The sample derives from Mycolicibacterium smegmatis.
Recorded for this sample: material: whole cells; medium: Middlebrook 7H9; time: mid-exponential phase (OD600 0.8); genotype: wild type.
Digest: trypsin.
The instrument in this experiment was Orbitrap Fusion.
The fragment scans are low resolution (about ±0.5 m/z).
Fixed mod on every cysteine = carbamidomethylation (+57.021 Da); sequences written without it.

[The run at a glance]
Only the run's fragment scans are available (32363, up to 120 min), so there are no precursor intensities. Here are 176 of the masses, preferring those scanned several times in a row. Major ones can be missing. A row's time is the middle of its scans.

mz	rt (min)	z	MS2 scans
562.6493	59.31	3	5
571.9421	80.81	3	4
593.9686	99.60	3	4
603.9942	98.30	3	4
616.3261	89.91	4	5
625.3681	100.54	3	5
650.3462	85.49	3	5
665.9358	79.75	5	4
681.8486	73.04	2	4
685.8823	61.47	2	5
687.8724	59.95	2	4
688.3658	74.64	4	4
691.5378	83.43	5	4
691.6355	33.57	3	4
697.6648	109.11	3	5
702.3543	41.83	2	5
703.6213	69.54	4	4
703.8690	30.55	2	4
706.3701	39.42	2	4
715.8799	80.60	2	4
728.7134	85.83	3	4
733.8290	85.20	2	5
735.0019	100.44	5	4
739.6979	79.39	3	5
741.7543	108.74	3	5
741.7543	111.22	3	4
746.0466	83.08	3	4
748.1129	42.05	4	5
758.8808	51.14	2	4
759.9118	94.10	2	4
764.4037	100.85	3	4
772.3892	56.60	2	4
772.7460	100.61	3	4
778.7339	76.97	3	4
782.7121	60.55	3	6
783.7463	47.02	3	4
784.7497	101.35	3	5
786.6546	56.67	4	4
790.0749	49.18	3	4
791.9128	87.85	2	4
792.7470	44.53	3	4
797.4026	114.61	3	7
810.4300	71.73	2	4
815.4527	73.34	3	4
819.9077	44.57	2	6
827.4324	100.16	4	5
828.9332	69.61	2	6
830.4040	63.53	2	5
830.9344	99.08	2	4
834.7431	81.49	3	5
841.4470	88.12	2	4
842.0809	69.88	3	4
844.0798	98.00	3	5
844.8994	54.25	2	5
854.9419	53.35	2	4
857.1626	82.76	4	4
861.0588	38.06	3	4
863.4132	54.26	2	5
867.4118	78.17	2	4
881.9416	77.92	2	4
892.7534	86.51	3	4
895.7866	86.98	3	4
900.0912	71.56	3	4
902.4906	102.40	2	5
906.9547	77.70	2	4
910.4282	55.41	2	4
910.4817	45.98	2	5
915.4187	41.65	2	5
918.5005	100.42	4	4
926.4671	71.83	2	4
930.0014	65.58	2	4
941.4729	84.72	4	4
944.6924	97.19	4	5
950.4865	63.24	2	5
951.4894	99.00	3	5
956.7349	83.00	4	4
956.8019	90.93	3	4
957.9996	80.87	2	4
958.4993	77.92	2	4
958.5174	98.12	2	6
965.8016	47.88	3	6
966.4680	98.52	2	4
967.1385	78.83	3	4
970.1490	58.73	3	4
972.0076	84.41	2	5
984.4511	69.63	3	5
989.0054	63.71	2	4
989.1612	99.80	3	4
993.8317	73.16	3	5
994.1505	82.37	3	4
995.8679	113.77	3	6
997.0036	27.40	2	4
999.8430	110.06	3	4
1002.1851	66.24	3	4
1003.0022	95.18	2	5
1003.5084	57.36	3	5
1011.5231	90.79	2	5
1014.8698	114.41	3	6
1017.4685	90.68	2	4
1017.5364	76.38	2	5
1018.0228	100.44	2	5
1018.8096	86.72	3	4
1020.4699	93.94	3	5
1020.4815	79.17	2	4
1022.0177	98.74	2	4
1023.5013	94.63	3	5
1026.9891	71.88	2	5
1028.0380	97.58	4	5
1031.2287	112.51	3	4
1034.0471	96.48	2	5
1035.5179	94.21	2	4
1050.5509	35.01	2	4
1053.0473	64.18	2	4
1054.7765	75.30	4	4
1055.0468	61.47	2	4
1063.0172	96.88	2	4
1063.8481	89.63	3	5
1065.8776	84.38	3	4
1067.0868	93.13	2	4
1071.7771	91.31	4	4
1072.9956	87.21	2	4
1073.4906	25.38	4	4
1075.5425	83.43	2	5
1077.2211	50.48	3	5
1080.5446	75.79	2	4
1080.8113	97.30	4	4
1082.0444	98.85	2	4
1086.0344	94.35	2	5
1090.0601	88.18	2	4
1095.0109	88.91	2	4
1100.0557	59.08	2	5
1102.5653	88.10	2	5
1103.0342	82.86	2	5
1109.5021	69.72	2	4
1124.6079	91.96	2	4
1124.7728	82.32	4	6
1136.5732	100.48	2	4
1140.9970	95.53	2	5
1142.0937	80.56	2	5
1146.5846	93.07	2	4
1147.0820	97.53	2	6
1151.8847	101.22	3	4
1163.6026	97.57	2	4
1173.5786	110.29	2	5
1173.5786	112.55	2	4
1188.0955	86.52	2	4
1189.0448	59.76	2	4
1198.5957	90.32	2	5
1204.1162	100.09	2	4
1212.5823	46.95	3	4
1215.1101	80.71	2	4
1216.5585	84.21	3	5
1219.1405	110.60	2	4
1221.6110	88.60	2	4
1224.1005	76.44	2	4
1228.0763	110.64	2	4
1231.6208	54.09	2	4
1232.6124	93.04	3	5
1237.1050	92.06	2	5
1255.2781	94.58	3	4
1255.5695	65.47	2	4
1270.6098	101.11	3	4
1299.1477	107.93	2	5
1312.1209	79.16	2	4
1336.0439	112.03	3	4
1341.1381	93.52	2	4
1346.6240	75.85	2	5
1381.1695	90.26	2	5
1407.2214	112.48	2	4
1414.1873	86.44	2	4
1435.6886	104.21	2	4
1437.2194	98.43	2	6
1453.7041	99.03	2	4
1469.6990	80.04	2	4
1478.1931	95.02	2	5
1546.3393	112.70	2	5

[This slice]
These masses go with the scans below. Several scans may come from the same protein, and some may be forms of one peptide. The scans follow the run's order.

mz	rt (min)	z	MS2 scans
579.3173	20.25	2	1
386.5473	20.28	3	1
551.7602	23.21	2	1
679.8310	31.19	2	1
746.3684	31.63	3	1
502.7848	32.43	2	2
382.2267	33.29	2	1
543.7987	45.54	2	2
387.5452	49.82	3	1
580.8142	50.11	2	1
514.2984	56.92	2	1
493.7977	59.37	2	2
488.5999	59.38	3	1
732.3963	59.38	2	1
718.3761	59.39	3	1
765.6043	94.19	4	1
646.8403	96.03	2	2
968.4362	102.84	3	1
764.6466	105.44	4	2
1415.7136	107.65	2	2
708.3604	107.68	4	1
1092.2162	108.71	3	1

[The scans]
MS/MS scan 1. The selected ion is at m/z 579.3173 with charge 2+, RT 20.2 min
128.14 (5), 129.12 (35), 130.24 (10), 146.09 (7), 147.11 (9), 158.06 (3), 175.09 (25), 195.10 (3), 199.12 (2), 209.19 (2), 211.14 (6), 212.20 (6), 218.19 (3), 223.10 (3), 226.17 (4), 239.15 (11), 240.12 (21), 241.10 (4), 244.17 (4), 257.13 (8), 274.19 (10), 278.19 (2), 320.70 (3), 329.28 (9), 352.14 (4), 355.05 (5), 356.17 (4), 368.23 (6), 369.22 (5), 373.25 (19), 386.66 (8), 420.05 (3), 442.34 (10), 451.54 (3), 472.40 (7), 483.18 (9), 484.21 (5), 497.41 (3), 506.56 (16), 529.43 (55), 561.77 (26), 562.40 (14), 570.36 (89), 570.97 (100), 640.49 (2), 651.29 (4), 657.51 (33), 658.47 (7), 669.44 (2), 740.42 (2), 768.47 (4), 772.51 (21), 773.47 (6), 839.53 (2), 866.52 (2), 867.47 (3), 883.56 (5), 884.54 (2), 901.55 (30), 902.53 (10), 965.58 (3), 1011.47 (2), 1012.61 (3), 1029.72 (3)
Match: QQEDKGVVVR
Assignment confidence: near certain, 99%
Assignments: 158.06 = y1-NH3 | 175.09 = y1 | 239.15 = b2-H2O | 240.12 = b2-NH3 | 257.13 = b2 | 274.19 = y2 | 329.28 = y6²⁺ | 368.23 = b3-H2O | 373.25 = y3 | 386.66 = y7²⁺ | 442.34 = y8-H2O²⁺ | 472.40 = y4 | 483.18 = b4-H2O | 506.56 = y9-H2O²⁺ | 529.43 = y5 | 570.36 = precursor-H2O²⁺ | 640.49 = y6-NH3 | 657.51 = y6 | 658.47 = y6 isotope | 768.47 = b7-NH3 | 772.51 = y7 | 773.47 = y7 isotope | 866.52 = b8-H2O | 867.47 = b8-NH3 | 883.56 = y8-H2O | 901.55 = y8 | 902.53 = y8 isotope | 965.58 = b9-H2O | 1012.61 = y9-NH3 | 1029.72 = y9

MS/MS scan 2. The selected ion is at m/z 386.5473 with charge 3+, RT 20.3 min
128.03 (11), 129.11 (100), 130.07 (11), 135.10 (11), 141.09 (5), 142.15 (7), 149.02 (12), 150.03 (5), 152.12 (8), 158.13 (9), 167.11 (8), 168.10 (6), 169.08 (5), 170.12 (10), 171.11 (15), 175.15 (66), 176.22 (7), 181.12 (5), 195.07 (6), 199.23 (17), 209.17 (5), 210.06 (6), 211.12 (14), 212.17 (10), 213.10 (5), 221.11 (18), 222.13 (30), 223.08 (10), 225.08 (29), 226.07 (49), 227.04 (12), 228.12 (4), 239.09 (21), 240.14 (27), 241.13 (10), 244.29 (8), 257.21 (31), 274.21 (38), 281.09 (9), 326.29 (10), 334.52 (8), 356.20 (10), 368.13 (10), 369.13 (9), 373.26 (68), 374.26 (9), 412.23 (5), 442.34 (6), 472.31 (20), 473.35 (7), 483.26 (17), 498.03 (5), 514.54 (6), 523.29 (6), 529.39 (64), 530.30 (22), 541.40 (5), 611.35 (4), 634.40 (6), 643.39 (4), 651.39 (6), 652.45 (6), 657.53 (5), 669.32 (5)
Same neutral mass as scan 1, at another charge and at about the same time. Shared peaks include scan 1's b2, y1, y2, y3, y4, y5 and y6.
Match: QQEDKGVVVR
Assignment confidence: near certain, 99%
Assignments: 129.11 = b2²⁺ | 158.13 = y1-NH3 | 175.15 = y1 | 239.09 = b2-H2O | 240.14 = b2-NH3 | 257.21 = b2 | 274.21 = y2 | 356.20 = y3-NH3 | 368.13 = b3-H2O | 373.26 = y3 | 374.26 = y3 isotope | 472.31 = y4 | 473.35 = y4 isotope | 483.26 = b9-H2O²⁺ or b4-H2O | 529.39 = y5 | 530.30 = y5 isotope | 657.53 = y6 | 669.32 = b6-NH3

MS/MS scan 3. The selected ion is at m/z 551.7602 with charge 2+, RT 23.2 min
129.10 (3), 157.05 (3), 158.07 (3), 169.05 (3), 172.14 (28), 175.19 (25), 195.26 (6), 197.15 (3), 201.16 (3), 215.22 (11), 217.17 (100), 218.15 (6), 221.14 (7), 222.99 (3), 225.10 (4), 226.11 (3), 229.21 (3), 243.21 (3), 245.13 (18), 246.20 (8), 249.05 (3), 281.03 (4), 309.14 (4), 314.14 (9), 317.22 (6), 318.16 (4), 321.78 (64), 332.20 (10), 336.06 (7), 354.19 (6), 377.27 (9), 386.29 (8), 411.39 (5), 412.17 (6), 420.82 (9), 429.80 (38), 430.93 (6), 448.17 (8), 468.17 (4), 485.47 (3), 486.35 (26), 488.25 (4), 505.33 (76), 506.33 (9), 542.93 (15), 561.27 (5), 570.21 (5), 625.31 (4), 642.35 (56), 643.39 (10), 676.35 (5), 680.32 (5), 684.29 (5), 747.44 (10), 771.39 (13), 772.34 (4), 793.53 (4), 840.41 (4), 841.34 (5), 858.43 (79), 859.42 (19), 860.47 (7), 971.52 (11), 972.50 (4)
Match: MLSEHGMAAR
Assignment confidence: near certain, 99%
Assignments: 157.05 = y1-H2O | 175.19 = y1 | 217.17 = a2 | 229.21 = y2-NH3 | 245.13 = b2 | 246.20 = y2 | 314.14 = b3-H2O | 317.22 = y3 | 321.78 = y6²⁺ | 332.20 = b3 | 377.27 = y7-H2O²⁺ | 386.29 = y7²⁺ | 429.80 = y8²⁺ | 448.17 = y4 | 486.35 = y9²⁺ | 488.25 = y5-NH3 | 505.33 = y5 | 506.33 = y5 isotope | 542.93 = precursor-H2O²⁺ | 625.31 = y6-NH3 | 642.35 = y6 | 643.39 = y6 isotope | 771.39 = y7 | 772.34 = y7 isotope | 841.34 = y8-NH3 | 858.43 = y8 | 859.42 = y8 isotope | 971.52 = y9 | 972.50 = y9 isotope

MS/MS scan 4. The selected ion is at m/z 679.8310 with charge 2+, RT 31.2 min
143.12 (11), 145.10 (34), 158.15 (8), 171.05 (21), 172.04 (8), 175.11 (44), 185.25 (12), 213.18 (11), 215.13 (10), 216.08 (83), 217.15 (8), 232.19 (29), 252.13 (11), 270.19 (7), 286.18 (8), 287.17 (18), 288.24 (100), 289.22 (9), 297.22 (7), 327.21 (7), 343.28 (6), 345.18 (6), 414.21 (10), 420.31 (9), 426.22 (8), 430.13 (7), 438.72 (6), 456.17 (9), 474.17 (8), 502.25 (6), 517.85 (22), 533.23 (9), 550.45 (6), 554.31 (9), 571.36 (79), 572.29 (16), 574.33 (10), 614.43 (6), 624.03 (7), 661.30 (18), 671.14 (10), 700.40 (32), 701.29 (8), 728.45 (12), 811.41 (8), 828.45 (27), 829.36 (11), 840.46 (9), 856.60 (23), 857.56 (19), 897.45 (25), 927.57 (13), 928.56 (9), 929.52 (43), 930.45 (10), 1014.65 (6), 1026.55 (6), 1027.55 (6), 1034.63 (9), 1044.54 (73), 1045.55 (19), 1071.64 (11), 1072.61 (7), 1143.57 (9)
Match: SGAVDTQEPADLR
Assignment confidence: near certain, 99%
Assignments: 145.10 = b2 | 158.15 = y1-NH3 | 175.11 = y1 | 216.08 = b3 | 270.19 = y2-H2O | 287.17 = a4 | 288.24 = y2 | 297.22 = b4-H2O | 430.13 = b5 | 474.17 = y4 | 554.31 = y5-NH3 | 571.36 = y5 | 572.29 = y5 isotope | 671.14 = precursor-H2O²⁺ | 700.40 = y6 | 701.29 = y6 isotope | 811.41 = y7-NH3 | 828.45 = y7 | 829.36 = y7 isotope | 929.52 = y8 | 930.45 = y8 isotope | 1026.55 = y9-H2O | 1044.54 = y9 | 1045.55 = y9 isotope | 1143.57 = y10

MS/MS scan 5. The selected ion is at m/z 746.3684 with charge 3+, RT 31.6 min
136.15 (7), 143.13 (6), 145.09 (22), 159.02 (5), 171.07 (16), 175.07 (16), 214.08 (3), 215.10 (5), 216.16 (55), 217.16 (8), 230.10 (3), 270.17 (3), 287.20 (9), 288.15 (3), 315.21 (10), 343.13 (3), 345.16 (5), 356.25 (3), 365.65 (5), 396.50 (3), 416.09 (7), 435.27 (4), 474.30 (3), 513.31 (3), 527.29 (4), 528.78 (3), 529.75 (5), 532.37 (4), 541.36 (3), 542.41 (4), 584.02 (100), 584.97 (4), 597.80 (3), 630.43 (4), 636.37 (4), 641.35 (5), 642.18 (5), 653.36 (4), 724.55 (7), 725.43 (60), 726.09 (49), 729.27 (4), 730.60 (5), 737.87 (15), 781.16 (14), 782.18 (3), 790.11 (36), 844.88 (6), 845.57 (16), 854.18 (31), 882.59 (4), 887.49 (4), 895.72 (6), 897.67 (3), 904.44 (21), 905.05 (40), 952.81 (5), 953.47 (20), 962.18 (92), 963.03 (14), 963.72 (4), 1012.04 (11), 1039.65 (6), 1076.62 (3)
Relative to scan 4, the neutral mass is about 878.44 Da heavier. Shared peaks include that scan's b2, b3 and y1.
Match: SGAVDTQEPADLREQVHSAAR
Assignment confidence: near certain, 99%
Assignments: 145.09 = b2 | 175.07 = y1 | 216.16 = b3 | 287.20 = a4 | 315.21 = b4 | 513.31 = b6-H2O | 541.36 = y5 | 584.02 = y10²⁺ | 725.43 = y13²⁺ | 781.16 = y14-H2O²⁺ | 790.11 = y14²⁺ | 854.18 = y15²⁺ | 897.67 = y8 | 904.44 = y16²⁺ | 962.18 = y17²⁺

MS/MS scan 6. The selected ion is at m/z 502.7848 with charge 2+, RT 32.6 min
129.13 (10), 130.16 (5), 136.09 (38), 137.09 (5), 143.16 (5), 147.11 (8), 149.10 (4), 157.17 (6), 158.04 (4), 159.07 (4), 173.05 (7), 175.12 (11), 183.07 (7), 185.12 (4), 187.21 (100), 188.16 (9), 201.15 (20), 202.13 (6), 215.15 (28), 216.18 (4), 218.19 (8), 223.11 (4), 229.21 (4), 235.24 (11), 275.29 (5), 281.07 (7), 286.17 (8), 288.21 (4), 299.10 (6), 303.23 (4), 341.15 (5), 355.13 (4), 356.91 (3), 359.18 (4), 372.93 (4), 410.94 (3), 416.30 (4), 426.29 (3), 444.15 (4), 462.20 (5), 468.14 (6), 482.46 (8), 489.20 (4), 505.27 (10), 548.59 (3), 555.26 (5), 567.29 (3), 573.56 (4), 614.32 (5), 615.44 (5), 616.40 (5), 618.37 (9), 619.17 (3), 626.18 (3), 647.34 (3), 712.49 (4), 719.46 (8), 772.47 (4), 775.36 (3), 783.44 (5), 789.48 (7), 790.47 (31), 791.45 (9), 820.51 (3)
Match: TLATLSAEAK
Assignment confidence: near certain, 99%
Assignments: 129.13 = y1-H2O | 147.11 = y1 | 187.21 = a2 | 201.15 = y2-NH3 | 215.15 = b2 | 218.19 = y2 | 286.17 = b3 | 359.18 = a4 | 482.46 = b5-H2O | 505.27 = y5 | 618.37 = y6 | 719.46 = y7 | 772.47 = y8-H2O | 790.47 = y8 | 791.45 = y8 isotope

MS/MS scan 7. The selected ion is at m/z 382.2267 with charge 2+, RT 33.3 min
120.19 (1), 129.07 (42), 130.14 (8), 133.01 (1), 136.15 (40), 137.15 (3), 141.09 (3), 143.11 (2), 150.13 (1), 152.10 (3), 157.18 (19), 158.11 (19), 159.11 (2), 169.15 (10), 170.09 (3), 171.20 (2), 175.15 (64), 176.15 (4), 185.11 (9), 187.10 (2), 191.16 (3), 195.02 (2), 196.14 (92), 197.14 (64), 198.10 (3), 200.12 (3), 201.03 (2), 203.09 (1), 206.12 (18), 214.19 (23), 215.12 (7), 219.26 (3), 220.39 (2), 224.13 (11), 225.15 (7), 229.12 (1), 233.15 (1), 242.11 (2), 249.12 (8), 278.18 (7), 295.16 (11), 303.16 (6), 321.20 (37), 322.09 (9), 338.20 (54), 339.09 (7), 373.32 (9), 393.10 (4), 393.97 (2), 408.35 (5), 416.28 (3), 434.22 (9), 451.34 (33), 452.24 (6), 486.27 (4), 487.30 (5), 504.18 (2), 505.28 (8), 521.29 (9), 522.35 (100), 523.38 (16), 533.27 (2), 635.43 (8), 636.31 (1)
Match: AGIAYIR
Assignment confidence: likely, 80%
Next best: AAVIAYR, long shot, 5%
The evidence is split between these peptides.
Assignments for the first candidate: 129.07 = b2 | 136.15 = immonium Y | 157.18 = y1-H2O | 175.15 = y1 | 214.19 = a3 | 224.13 = b3-H2O | 295.16 = b4-H2O | 373.32 = precursor-H2O²⁺ | 434.22 = y3-NH3 | 451.34 = y3 | 452.24 = y3 isotope | 505.28 = y4-NH3 | 522.35 = y4 | 523.38 = y4 isotope | 635.43 = y5 | 636.31 = y5 isotope

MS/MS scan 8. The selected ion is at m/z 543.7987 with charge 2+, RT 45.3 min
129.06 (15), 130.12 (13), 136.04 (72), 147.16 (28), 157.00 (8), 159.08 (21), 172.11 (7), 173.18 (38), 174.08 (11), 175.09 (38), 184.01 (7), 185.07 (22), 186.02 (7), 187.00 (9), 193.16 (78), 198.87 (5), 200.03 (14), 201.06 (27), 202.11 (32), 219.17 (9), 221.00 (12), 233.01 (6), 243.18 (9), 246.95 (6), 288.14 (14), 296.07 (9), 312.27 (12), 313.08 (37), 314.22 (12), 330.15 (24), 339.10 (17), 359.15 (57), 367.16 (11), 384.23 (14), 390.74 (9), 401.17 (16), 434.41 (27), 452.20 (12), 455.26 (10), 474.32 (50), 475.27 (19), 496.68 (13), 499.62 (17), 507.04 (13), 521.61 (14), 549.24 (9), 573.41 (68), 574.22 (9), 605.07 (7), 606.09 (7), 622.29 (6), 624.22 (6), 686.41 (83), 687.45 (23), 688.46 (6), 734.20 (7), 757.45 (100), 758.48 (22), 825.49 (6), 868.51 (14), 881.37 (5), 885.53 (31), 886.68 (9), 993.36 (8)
Match: SNQALVDALR
Assignment confidence: near certain, 99%
Assignments: 175.09 = y1 | 184.01 = b2-H2O | 185.07 = b2-NH3 | 202.11 = b2 | 288.14 = y2 | 313.08 = b3-NH3 | 330.15 = b3 | 359.15 = y3 | 384.23 = b4-NH3 | 401.17 = b4 | 474.32 = y4 | 475.27 = y4 isotope | 573.41 = y5 | 574.22 = y5 isotope | 686.41 = y6 | 687.45 = y6 isotope | 757.45 = y7 | 758.48 = y7 isotope | 868.51 = y8-NH3 | 885.53 = y8 | 886.68 = y8 isotope

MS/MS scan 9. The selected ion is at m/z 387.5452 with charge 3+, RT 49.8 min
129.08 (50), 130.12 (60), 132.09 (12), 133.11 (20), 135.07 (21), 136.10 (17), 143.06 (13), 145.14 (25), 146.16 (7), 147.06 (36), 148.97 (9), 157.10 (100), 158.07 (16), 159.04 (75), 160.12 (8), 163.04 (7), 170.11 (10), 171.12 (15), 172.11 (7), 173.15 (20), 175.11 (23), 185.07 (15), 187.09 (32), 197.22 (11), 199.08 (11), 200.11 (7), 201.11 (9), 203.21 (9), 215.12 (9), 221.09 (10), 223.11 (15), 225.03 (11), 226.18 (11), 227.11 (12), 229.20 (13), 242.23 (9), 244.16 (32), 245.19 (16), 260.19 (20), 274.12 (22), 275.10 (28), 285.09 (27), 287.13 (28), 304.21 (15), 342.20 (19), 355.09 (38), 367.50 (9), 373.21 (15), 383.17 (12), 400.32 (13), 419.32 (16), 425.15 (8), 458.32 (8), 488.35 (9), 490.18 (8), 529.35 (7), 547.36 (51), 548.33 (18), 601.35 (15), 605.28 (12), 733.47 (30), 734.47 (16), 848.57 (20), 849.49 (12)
Match: AIGADWFRPK
Assignment confidence: near certain, 99%
Assignments: 129.08 = y1-H2O | 130.12 = y1-NH3 | 147.06 = y1 | 157.10 = a2 | 159.04 = immonium W | 185.07 = b2 | 227.11 = y2-NH3 | 242.23 = b3 | 244.16 = y2 | 367.50 = y5²⁺ | 400.32 = y3 | 529.35 = y4-H2O | 547.36 = y4 | 548.33 = y4 isotope | 733.47 = y5 | 734.47 = y5 isotope | 848.57 = y6 | 849.49 = y6 isotope

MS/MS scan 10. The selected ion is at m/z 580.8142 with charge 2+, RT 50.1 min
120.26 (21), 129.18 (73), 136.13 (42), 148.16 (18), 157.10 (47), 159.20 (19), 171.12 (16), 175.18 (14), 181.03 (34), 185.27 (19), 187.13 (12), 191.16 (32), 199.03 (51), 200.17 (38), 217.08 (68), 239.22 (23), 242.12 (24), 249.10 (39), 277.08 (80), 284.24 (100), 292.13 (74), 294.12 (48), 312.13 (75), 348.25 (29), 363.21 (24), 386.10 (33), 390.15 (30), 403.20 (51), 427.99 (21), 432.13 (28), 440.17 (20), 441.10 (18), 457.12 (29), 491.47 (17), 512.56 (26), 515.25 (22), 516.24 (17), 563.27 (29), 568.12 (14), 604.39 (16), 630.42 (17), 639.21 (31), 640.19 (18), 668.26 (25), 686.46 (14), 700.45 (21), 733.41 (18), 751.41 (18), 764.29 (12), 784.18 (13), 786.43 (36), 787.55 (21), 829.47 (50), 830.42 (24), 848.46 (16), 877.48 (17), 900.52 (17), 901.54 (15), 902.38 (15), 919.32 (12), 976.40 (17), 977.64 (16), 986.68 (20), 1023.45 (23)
Same neutral mass as scan 9, in a different charge state and at about the same time. Shared peaks include that scan's b2, b3, y5 and y6.
Match: AIGADWFRPK
Assignment confidence: very likely, 90%
Assignments: 120.26 = immonium F | 129.18 = y1-H2O | 157.10 = a2 | 159.20 = immonium W | 185.27 = b2 | 242.12 = b3 | 733.41 = y5 | 848.46 = y6 | 900.52 = b8-NH3 | 919.32 = y7 | 976.40 = y8

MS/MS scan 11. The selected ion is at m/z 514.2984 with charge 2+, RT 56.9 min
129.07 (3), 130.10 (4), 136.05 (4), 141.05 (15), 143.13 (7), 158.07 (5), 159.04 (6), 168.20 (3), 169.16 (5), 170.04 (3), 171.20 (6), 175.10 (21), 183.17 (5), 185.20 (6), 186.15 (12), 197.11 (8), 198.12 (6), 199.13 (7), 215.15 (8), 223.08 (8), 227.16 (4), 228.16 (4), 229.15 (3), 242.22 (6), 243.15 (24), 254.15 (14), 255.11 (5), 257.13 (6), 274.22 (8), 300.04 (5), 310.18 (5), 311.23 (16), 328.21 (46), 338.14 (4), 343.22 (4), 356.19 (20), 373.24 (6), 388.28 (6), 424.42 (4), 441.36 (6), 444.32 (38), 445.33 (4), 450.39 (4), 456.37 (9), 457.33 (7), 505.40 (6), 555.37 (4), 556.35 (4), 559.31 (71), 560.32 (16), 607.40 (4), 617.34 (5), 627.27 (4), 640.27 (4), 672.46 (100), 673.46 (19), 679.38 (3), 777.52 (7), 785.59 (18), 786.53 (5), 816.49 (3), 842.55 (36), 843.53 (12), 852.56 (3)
Match: GGAGLIDAVVR
Assignment confidence: near certain, 99%
Assignments: 168.20 = b3-H2O | 175.10 = y1 | 186.15 = b3 | 215.15 = a4 | 243.15 = b4 | 274.22 = y2 | 338.14 = b5-H2O | 356.19 = b5 | 373.24 = y3 | 441.36 = a6 | 444.32 = y4 | 445.33 = y4 isotope | 559.31 = y5 | 560.32 = y5 isotope | 672.46 = y6 | 673.46 = y6 isotope | 785.59 = y7 | 786.53 = y7 isotope | 842.55 = y8 | 843.53 = y8 isotope

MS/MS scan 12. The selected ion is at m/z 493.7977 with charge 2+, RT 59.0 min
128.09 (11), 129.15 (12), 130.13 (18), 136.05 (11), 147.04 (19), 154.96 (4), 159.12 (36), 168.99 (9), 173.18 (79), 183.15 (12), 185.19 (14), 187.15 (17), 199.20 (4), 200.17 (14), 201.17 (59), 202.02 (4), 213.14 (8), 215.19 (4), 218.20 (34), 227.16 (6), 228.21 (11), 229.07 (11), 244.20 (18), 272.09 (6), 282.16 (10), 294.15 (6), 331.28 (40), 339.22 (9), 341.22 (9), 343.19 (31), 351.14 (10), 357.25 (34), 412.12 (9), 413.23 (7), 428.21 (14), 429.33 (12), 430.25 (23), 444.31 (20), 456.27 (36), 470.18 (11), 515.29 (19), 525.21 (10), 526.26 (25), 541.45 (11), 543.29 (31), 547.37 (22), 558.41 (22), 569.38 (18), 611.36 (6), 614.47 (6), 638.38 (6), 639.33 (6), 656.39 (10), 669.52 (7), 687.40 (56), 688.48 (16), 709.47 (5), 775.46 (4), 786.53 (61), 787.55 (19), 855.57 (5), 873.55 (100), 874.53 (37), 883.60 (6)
Match: ISVENLIAK
Assignment confidence: near certain, 99%
Assignments: 129.15 = y1-H2O | 130.13 = y1-NH3 | 147.04 = y1 | 173.18 = a2 | 183.15 = b2-H2O | 200.17 = y2-H2O | 201.17 = b2 | 218.20 = y2 | 282.16 = b3-H2O | 331.28 = y3 | 444.31 = y4 | 515.29 = a5 | 525.21 = b5-H2O | 526.26 = b5-NH3 | 543.29 = b5 | 558.41 = y5 | 638.38 = b6-H2O | 639.33 = b6-NH3 | 656.39 = b6 | 669.52 = y6-H2O | 687.40 = y6 | 688.48 = y6 isotope | 786.53 = y7 | 787.55 = y7 isotope | 855.57 = y8-H2O | 873.55 = y8 | 874.53 = y8 isotope

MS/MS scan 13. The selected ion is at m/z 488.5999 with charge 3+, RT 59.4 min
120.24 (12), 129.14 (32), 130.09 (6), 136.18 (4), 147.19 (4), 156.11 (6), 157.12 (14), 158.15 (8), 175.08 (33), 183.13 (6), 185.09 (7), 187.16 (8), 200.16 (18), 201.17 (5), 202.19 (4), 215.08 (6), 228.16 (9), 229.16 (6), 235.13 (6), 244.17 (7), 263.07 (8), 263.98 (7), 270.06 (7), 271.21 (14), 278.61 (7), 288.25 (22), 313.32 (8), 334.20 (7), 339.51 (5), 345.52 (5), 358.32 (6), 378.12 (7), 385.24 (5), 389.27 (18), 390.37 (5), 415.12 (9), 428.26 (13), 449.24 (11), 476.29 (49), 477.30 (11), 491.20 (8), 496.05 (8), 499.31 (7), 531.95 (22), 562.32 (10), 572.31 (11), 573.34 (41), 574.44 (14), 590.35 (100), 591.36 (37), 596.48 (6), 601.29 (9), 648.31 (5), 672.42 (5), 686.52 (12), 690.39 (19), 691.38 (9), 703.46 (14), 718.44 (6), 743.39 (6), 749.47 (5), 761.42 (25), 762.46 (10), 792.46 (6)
Match: AKLDFDALNSTIR
Assignment confidence: near certain, 99%
Assignments: 120.24 = immonium F | 157.12 = y1-H2O or b3²⁺ | 175.08 = y1 | 183.13 = b2-NH3 | 200.16 = b2 | 271.21 = y2-NH3 | 288.25 = y2 | 313.32 = b3 | 389.27 = y3 | 390.37 = y3 isotope | 428.26 = b4 | 476.29 = y4 | 477.30 = y4 isotope | 572.31 = y5-H2O | 573.34 = y5-NH3 | 574.44 = y5-NH3 isotope | 590.35 = y5 | 591.36 = y5 isotope | 690.39 = b6 | 691.38 = b6 isotope | 703.46 = y6 | 743.39 = b7-H2O | 761.42 = b7 | 762.46 = b7 isotope

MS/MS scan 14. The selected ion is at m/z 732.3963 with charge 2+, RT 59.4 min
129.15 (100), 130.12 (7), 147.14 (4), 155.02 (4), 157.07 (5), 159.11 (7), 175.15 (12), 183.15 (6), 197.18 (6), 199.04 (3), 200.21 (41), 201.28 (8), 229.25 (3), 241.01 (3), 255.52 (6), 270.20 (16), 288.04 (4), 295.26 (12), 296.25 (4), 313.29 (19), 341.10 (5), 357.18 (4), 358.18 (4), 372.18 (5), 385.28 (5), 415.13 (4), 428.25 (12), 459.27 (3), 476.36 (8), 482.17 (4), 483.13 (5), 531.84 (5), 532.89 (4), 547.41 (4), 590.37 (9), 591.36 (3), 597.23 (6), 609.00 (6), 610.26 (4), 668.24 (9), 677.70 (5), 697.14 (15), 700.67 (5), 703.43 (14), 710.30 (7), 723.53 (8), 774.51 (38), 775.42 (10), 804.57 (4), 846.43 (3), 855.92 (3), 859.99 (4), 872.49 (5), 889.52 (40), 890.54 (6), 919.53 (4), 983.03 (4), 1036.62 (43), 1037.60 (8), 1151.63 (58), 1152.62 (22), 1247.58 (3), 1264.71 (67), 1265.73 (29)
Same neutral mass as scan 13, in a different charge state and at about the same time. Recurring here: scan 13's b2, b3, b4, y1, y4, y5 and y6.
Match: AKLDFDALNSTIR
Assignment confidence: near certain, 99%
Assignments: 157.07 = y1-H2O | 175.15 = y1 | 183.15 = b2-NH3 | 200.21 = b2 | 270.20 = y2-H2O | 295.26 = b3-H2O | 313.29 = b3 | 428.25 = b4 | 459.27 = y4-NH3 | 476.36 = y4 | 547.41 = a5 | 590.37 = y5 | 591.36 = y5 isotope | 697.14 = y12²⁺ | 703.43 = y6 | 723.53 = precursor-H2O²⁺ | 774.51 = y7 | 775.42 = y7 isotope | 872.49 = y8-NH3 | 889.52 = y8 | 890.54 = y8 isotope | 1036.62 = y9 | 1037.60 = y9 isotope | 1151.63 = y10 | 1152.62 = y10 isotope | 1264.71 = y11 | 1265.73 = y11 isotope

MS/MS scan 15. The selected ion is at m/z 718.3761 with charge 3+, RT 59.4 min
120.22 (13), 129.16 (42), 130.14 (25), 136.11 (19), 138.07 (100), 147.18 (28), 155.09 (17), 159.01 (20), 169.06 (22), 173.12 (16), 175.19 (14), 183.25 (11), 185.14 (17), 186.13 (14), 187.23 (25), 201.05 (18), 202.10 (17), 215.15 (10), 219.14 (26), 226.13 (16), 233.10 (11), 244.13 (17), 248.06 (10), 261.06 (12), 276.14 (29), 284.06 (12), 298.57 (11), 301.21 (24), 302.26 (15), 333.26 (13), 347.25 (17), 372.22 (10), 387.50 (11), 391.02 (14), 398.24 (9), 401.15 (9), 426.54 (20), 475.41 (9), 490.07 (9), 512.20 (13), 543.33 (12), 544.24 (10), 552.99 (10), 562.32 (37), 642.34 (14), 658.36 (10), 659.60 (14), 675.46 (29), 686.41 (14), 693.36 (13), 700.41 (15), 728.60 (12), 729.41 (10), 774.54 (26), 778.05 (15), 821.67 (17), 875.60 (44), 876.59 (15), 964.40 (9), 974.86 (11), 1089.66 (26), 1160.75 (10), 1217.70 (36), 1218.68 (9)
Match: ISDPVWSSVALHRPAEFNK
Assignment confidence: very likely, 90%
Assignments: 120.22 = immonium F | 129.16 = y1-H2O | 147.18 = y1 | 159.01 = immonium W | 173.12 = a2 | 201.05 = b2 | 244.13 = y2-NH3 | 261.06 = y2 | 512.20 = b5 | 728.60 = y13²⁺ | 821.67 = y14²⁺

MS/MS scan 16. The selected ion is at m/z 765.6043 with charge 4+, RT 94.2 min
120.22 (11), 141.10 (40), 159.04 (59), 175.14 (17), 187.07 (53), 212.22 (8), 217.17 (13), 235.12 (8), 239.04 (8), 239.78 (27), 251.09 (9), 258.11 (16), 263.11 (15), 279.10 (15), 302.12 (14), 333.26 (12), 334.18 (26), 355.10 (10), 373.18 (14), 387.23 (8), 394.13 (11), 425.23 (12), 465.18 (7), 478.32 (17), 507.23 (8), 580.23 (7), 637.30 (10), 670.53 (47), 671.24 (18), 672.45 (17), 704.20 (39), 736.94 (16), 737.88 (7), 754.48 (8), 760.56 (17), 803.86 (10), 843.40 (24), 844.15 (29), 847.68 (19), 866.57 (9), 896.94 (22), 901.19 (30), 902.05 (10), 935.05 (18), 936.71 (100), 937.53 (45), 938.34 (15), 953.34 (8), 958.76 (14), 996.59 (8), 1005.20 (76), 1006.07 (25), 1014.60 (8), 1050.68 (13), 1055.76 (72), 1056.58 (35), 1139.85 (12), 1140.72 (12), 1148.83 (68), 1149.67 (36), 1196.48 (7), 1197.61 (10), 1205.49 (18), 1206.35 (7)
Match: ADADFMIWTHADNVEALQSTYSDFRR
Assignment confidence: near certain, 99%
Assignments: 120.22 = immonium F | 159.04 = immonium W | 175.14 = y1 | 187.07 = b2 | 239.78 = y3²⁺ | 258.11 = b3 | 355.10 = b4-H2O | 373.18 = b4 | 478.32 = y3 | 580.23 = y9²⁺ | 670.53 = y17³⁺ | 704.20 = y18³⁺ | 803.86 = y20³⁺ | 843.40 = y6 | 847.68 = y21³⁺ | 901.19 = y15²⁺ | 935.05 = y23³⁺ | 936.71 = y16²⁺ | 958.76 = y24³⁺ | 1005.20 = y17²⁺ | 1055.76 = y18²⁺ | 1148.83 = y19²⁺ | 1205.49 = y20²⁺

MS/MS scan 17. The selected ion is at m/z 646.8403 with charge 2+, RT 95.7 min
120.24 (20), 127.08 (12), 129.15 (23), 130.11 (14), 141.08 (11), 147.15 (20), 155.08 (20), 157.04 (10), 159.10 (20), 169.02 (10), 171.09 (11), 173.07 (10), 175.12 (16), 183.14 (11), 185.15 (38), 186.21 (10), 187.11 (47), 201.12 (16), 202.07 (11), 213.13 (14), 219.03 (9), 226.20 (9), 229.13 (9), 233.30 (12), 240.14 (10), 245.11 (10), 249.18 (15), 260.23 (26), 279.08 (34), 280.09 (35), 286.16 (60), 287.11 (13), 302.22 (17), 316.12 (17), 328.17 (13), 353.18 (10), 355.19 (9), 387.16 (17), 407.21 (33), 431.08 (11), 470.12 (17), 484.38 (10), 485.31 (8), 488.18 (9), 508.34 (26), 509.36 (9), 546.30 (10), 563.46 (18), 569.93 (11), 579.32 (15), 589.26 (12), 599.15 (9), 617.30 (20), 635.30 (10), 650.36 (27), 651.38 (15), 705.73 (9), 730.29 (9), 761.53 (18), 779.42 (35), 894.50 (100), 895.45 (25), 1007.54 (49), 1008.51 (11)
Match: ADVIDEAATFLK
Assignment confidence: near certain, 99%
Assignments: 120.24 = immonium F | 129.15 = y1-H2O | 147.15 = y1 | 159.10 = a2 | 169.02 = b2-H2O | 187.11 = b2 | 260.23 = y2 | 286.16 = b3 | 407.21 = y3 | 508.34 = y4 | 509.36 = y4 isotope | 579.32 = y5 | 650.36 = y6 | 651.38 = y6 isotope | 779.42 = y7 | 894.50 = y8 | 895.45 = y8 isotope | 1007.54 = y9 | 1008.51 = y9 isotope

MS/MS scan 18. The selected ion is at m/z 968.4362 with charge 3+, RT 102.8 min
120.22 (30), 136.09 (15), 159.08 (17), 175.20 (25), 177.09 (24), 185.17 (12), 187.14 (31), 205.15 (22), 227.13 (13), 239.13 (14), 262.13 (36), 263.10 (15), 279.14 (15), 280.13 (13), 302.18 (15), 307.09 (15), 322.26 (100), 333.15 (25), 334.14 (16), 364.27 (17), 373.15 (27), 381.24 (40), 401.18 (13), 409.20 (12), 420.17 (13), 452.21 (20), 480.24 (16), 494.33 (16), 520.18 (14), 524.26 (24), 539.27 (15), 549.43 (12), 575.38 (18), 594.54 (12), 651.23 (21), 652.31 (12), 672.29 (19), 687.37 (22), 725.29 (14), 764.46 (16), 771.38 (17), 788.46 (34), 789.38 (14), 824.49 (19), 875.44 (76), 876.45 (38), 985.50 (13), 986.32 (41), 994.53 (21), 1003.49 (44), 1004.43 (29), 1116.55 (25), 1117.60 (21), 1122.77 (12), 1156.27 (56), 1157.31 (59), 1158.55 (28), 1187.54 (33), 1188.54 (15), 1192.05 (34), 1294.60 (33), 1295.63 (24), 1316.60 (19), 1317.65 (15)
Relative to scan 16, the neutral mass is about 156.10 Da lighter. Recurring here: that scan's b2, b4 and y1. Moved by the same mass: that scan's y3 to 322.26 (y2 here), y6 to 687.37 (y5 here).
Match: ADADFMIWTHADNVEALQSTYSDFR
Assignment confidence: near certain, 99%
Assignments: 120.22 = immonium F | 136.09 = immonium Y | 175.20 = y1 | 187.14 = b2 | 322.26 = y2 | 373.15 = b4 | 520.18 = b5 | 524.26 = y4 | 651.23 = b6 | 687.37 = y5 | 764.46 = b7 | 771.38 = y6-NH3 | 788.46 = y6 | 789.38 = y6 isotope | 875.44 = y7 | 876.45 = y7 isotope | 985.50 = y8-H2O | 1003.49 = y8 | 1004.43 = y8 isotope | 1116.55 = y9 | 1117.60 = y9 isotope | 1187.54 = y10 | 1316.60 = y11 | 1317.65 = y11 isotope

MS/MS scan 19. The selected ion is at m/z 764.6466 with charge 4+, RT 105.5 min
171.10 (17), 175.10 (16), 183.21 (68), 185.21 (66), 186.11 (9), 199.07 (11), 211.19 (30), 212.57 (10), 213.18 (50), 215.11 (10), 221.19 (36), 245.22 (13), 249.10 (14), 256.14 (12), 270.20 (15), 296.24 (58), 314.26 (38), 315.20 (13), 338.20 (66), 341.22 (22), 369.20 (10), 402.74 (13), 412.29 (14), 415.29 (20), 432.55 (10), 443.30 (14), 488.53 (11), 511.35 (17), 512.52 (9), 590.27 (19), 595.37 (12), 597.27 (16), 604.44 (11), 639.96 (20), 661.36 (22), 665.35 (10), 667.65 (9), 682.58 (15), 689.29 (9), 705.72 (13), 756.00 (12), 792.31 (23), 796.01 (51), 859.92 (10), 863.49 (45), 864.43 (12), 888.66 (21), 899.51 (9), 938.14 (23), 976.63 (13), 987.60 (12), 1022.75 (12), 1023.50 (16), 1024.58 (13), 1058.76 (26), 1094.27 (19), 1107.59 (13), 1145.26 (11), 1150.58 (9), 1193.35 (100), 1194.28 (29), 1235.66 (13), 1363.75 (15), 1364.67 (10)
Match: VLTFPLPTAAAVVGHAFGAGAMLAMAHDYR
Assignment confidence: near certain, 99%
Assignments: 175.10 = y1 | 185.21 = a2 | 213.18 = b2 | 296.24 = b3-H2O | 314.26 = b3 | 338.20 = y2 | 443.30 = b4-H2O | 590.27 = y4 | 661.36 = y5 | 682.58 = y13²⁺ or y20³⁺ | 756.00 = y14²⁺ | 792.31 = y6 | 796.01 = y24³⁺ | 859.92 = y16²⁺ | 863.49 = y7 | 864.43 = y7 isotope | 888.66 = y17²⁺ | 938.14 = y18²⁺ | 976.63 = y8 | 987.60 = y19²⁺ | 1058.76 = y21²⁺ | 1094.27 = y22²⁺ | 1107.59 = y9 | 1193.35 = y24²⁺ | 1235.66 = y11 | 1363.75 = y13 | 1364.67 = y13 isotope

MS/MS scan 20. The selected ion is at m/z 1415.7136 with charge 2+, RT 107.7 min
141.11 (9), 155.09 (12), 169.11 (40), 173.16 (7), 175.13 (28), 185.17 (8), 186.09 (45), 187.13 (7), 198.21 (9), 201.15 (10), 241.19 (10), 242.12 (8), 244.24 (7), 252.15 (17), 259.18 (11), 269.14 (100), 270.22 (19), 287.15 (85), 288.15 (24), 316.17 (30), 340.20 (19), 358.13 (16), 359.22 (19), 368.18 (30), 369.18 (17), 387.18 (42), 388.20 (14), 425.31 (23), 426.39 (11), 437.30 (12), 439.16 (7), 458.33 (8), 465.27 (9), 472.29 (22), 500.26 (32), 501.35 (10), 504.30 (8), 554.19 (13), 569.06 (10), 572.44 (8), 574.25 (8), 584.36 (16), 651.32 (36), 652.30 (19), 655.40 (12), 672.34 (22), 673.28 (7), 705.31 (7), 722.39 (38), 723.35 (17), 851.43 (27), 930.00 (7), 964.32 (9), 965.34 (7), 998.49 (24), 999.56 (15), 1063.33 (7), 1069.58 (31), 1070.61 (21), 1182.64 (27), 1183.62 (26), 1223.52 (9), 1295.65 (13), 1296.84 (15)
Match: ANTVPAFALGDYEWILAFEAPELHR
Assignment confidence: near certain, 99%
Assignments: 169.11 = b2-NH3 | 175.13 = y1 | 186.09 = b2 | 259.18 = a3 | 269.14 = b3-H2O | 287.15 = b3 | 358.13 = a4 | 368.18 = b4-H2O | 425.31 = y3 | 465.27 = b5-H2O | 554.19 = y4 or b6 | 651.32 = y5 | 652.30 = y5 isotope | 705.31 = y6-NH3 | 722.39 = y6 | 723.35 = y6 isotope | 851.43 = y7 | 998.49 = y8 | 999.56 = y8 isotope | 1069.58 = y9 | 1070.61 = y9 isotope | 1182.64 = y10 | 1295.65 = y11

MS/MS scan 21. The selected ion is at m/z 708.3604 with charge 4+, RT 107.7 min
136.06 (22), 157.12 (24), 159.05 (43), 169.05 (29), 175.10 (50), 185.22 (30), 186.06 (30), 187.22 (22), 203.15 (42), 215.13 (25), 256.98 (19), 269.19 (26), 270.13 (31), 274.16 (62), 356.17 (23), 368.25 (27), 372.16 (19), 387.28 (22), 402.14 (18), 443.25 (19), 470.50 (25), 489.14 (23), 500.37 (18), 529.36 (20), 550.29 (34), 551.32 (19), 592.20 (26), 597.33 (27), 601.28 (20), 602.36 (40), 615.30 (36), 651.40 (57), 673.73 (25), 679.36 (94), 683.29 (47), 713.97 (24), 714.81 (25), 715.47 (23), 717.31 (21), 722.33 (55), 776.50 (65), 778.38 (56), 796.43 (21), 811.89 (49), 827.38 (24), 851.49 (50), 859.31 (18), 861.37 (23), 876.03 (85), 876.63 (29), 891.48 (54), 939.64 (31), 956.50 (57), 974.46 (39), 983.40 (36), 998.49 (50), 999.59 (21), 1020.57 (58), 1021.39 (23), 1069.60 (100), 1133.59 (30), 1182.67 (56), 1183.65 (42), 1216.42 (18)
The same neutral mass as scan 20, at another charge and at about the same time. Shared peaks include that scan's y1, y5, y6, y7, y8, y9 and y10.
Match: ANTVPAFALGDYEWILAFEAPELHR
Assignment confidence: very likely, 90%
Assignments: 136.06 = immonium Y | 159.05 = immonium W | 169.05 = b2-NH3 | 175.10 = y1 | 269.19 = b3-H2O | 270.13 = b3-NH3 | 368.25 = b4-H2O | 443.25 = b9²⁺ | 529.36 = b11²⁺ | 592.20 = y14³⁺ or y10²⁺ | 651.40 = y5 | 722.33 = y6 | 851.49 = y7 | 998.49 = y8 | 999.59 = y8 isotope | 1069.60 = y9 | 1182.67 = y10 | 1183.65 = y10 isotope

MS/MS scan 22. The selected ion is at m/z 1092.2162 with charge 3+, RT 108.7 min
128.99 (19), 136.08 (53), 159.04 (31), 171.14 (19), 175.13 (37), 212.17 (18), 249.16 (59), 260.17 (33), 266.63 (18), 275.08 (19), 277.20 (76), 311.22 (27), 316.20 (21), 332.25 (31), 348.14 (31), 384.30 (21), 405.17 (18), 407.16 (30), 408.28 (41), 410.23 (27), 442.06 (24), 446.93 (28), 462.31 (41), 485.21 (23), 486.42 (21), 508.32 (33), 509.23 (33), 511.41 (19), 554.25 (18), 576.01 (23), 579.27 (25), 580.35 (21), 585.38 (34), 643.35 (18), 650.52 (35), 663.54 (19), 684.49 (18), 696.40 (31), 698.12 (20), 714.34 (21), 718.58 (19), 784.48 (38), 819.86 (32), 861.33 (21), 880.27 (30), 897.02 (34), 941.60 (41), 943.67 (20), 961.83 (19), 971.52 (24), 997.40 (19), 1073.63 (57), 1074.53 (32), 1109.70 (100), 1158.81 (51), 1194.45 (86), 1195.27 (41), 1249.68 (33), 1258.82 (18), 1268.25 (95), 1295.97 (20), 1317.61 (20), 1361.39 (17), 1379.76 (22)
Compared with scan 17, this peptide measures about 1981.96 Da heavier. Recurring here: that scan's y2, y3, y4, y5 and y6.
Match: YLMFSVFAVAPGELGEDRADVIDEAATFLK
Assignment confidence: very likely, 90%
Assignments: 136.08 = immonium Y | 249.16 = a2 | 260.17 = y2 | 277.20 = b2 | 407.16 = y3 | 408.28 = b3 | 508.32 = y4 | 579.27 = y5 | 650.52 = y6 | 1073.63 = y20²⁺ | 1158.81 = y22²⁺ | 1194.45 = y23²⁺ | 1258.82 = y24-H2O²⁺ | 1317.61 = y25²⁺

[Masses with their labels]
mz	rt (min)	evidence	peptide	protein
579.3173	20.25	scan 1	QQEDKGVVVR	chdC
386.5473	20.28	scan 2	QQEDKGVVVR	chdC
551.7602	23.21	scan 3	MLSEHGMAAR	chdC
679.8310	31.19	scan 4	SGAVDTQEPADLR	proA
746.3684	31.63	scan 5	SGAVDTQEPADLREQVHSAAR	proA
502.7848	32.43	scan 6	TLATLSAEAK	proA
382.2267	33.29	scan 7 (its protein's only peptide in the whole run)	AGIAYIR (uncertain)	ABM domain-containing protein (I7G153), if the peptide is right (rests on one peptide)
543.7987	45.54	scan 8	SNQALVDALR	proA
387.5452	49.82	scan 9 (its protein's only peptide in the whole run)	AIGADWFRPK	Steroid C26-monooxygenase (A0QSC5) (rests on one peptide)
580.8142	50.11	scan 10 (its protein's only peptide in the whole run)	AIGADWFRPK	Steroid C26-monooxygenase (A0QSC5) (rests on one peptide)
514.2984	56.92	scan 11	GGAGLIDAVVR	proA
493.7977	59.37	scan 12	ISVENLIAK	chdC
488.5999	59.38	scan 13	AKLDFDALNSTIR	chdC
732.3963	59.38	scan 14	AKLDFDALNSTIR	chdC
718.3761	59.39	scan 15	ISDPVWSSVALHRPAEFNK	chdC
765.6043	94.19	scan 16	ADADFMIWTHADNVEALQSTYSDFRR	chdC
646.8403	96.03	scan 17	ADVIDEAATFLK	chdC
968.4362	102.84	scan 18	ADADFMIWTHADNVEALQSTYSDFR	chdC
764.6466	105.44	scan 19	VLTFPLPTAAAVVGHAFGAGAMLAMAHDYR	Enoyl-CoA hydratase/isomerase (I7GFX0)
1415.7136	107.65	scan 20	ANTVPAFALGDYEWILAFEAPELHR	chdC
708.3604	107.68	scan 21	ANTVPAFALGDYEWILAFEAPELHR	chdC
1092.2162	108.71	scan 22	YLMFSVFAVAPGELGEDRADVIDEAATFLK	chdC

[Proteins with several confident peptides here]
- Scans 1, 2, 3, 12, 13, 14, 15, 16, 17, 18, 20, 21 and 22: 10 peptides of Coproheme decarboxylase (chdC, A0QW25). These scans cover residues 2-54, 64-89, 96-114, 152-161, 168-192 and 221-229 of its 231 residues.
- Scans 4, 5, 6, 8 and 11: 5 peptides of Gamma-glutamyl phosphate reductase (proA, A0R115). These scans cover residues 9-29, 37-46, 173-182 and 223-233 of its 424 residues.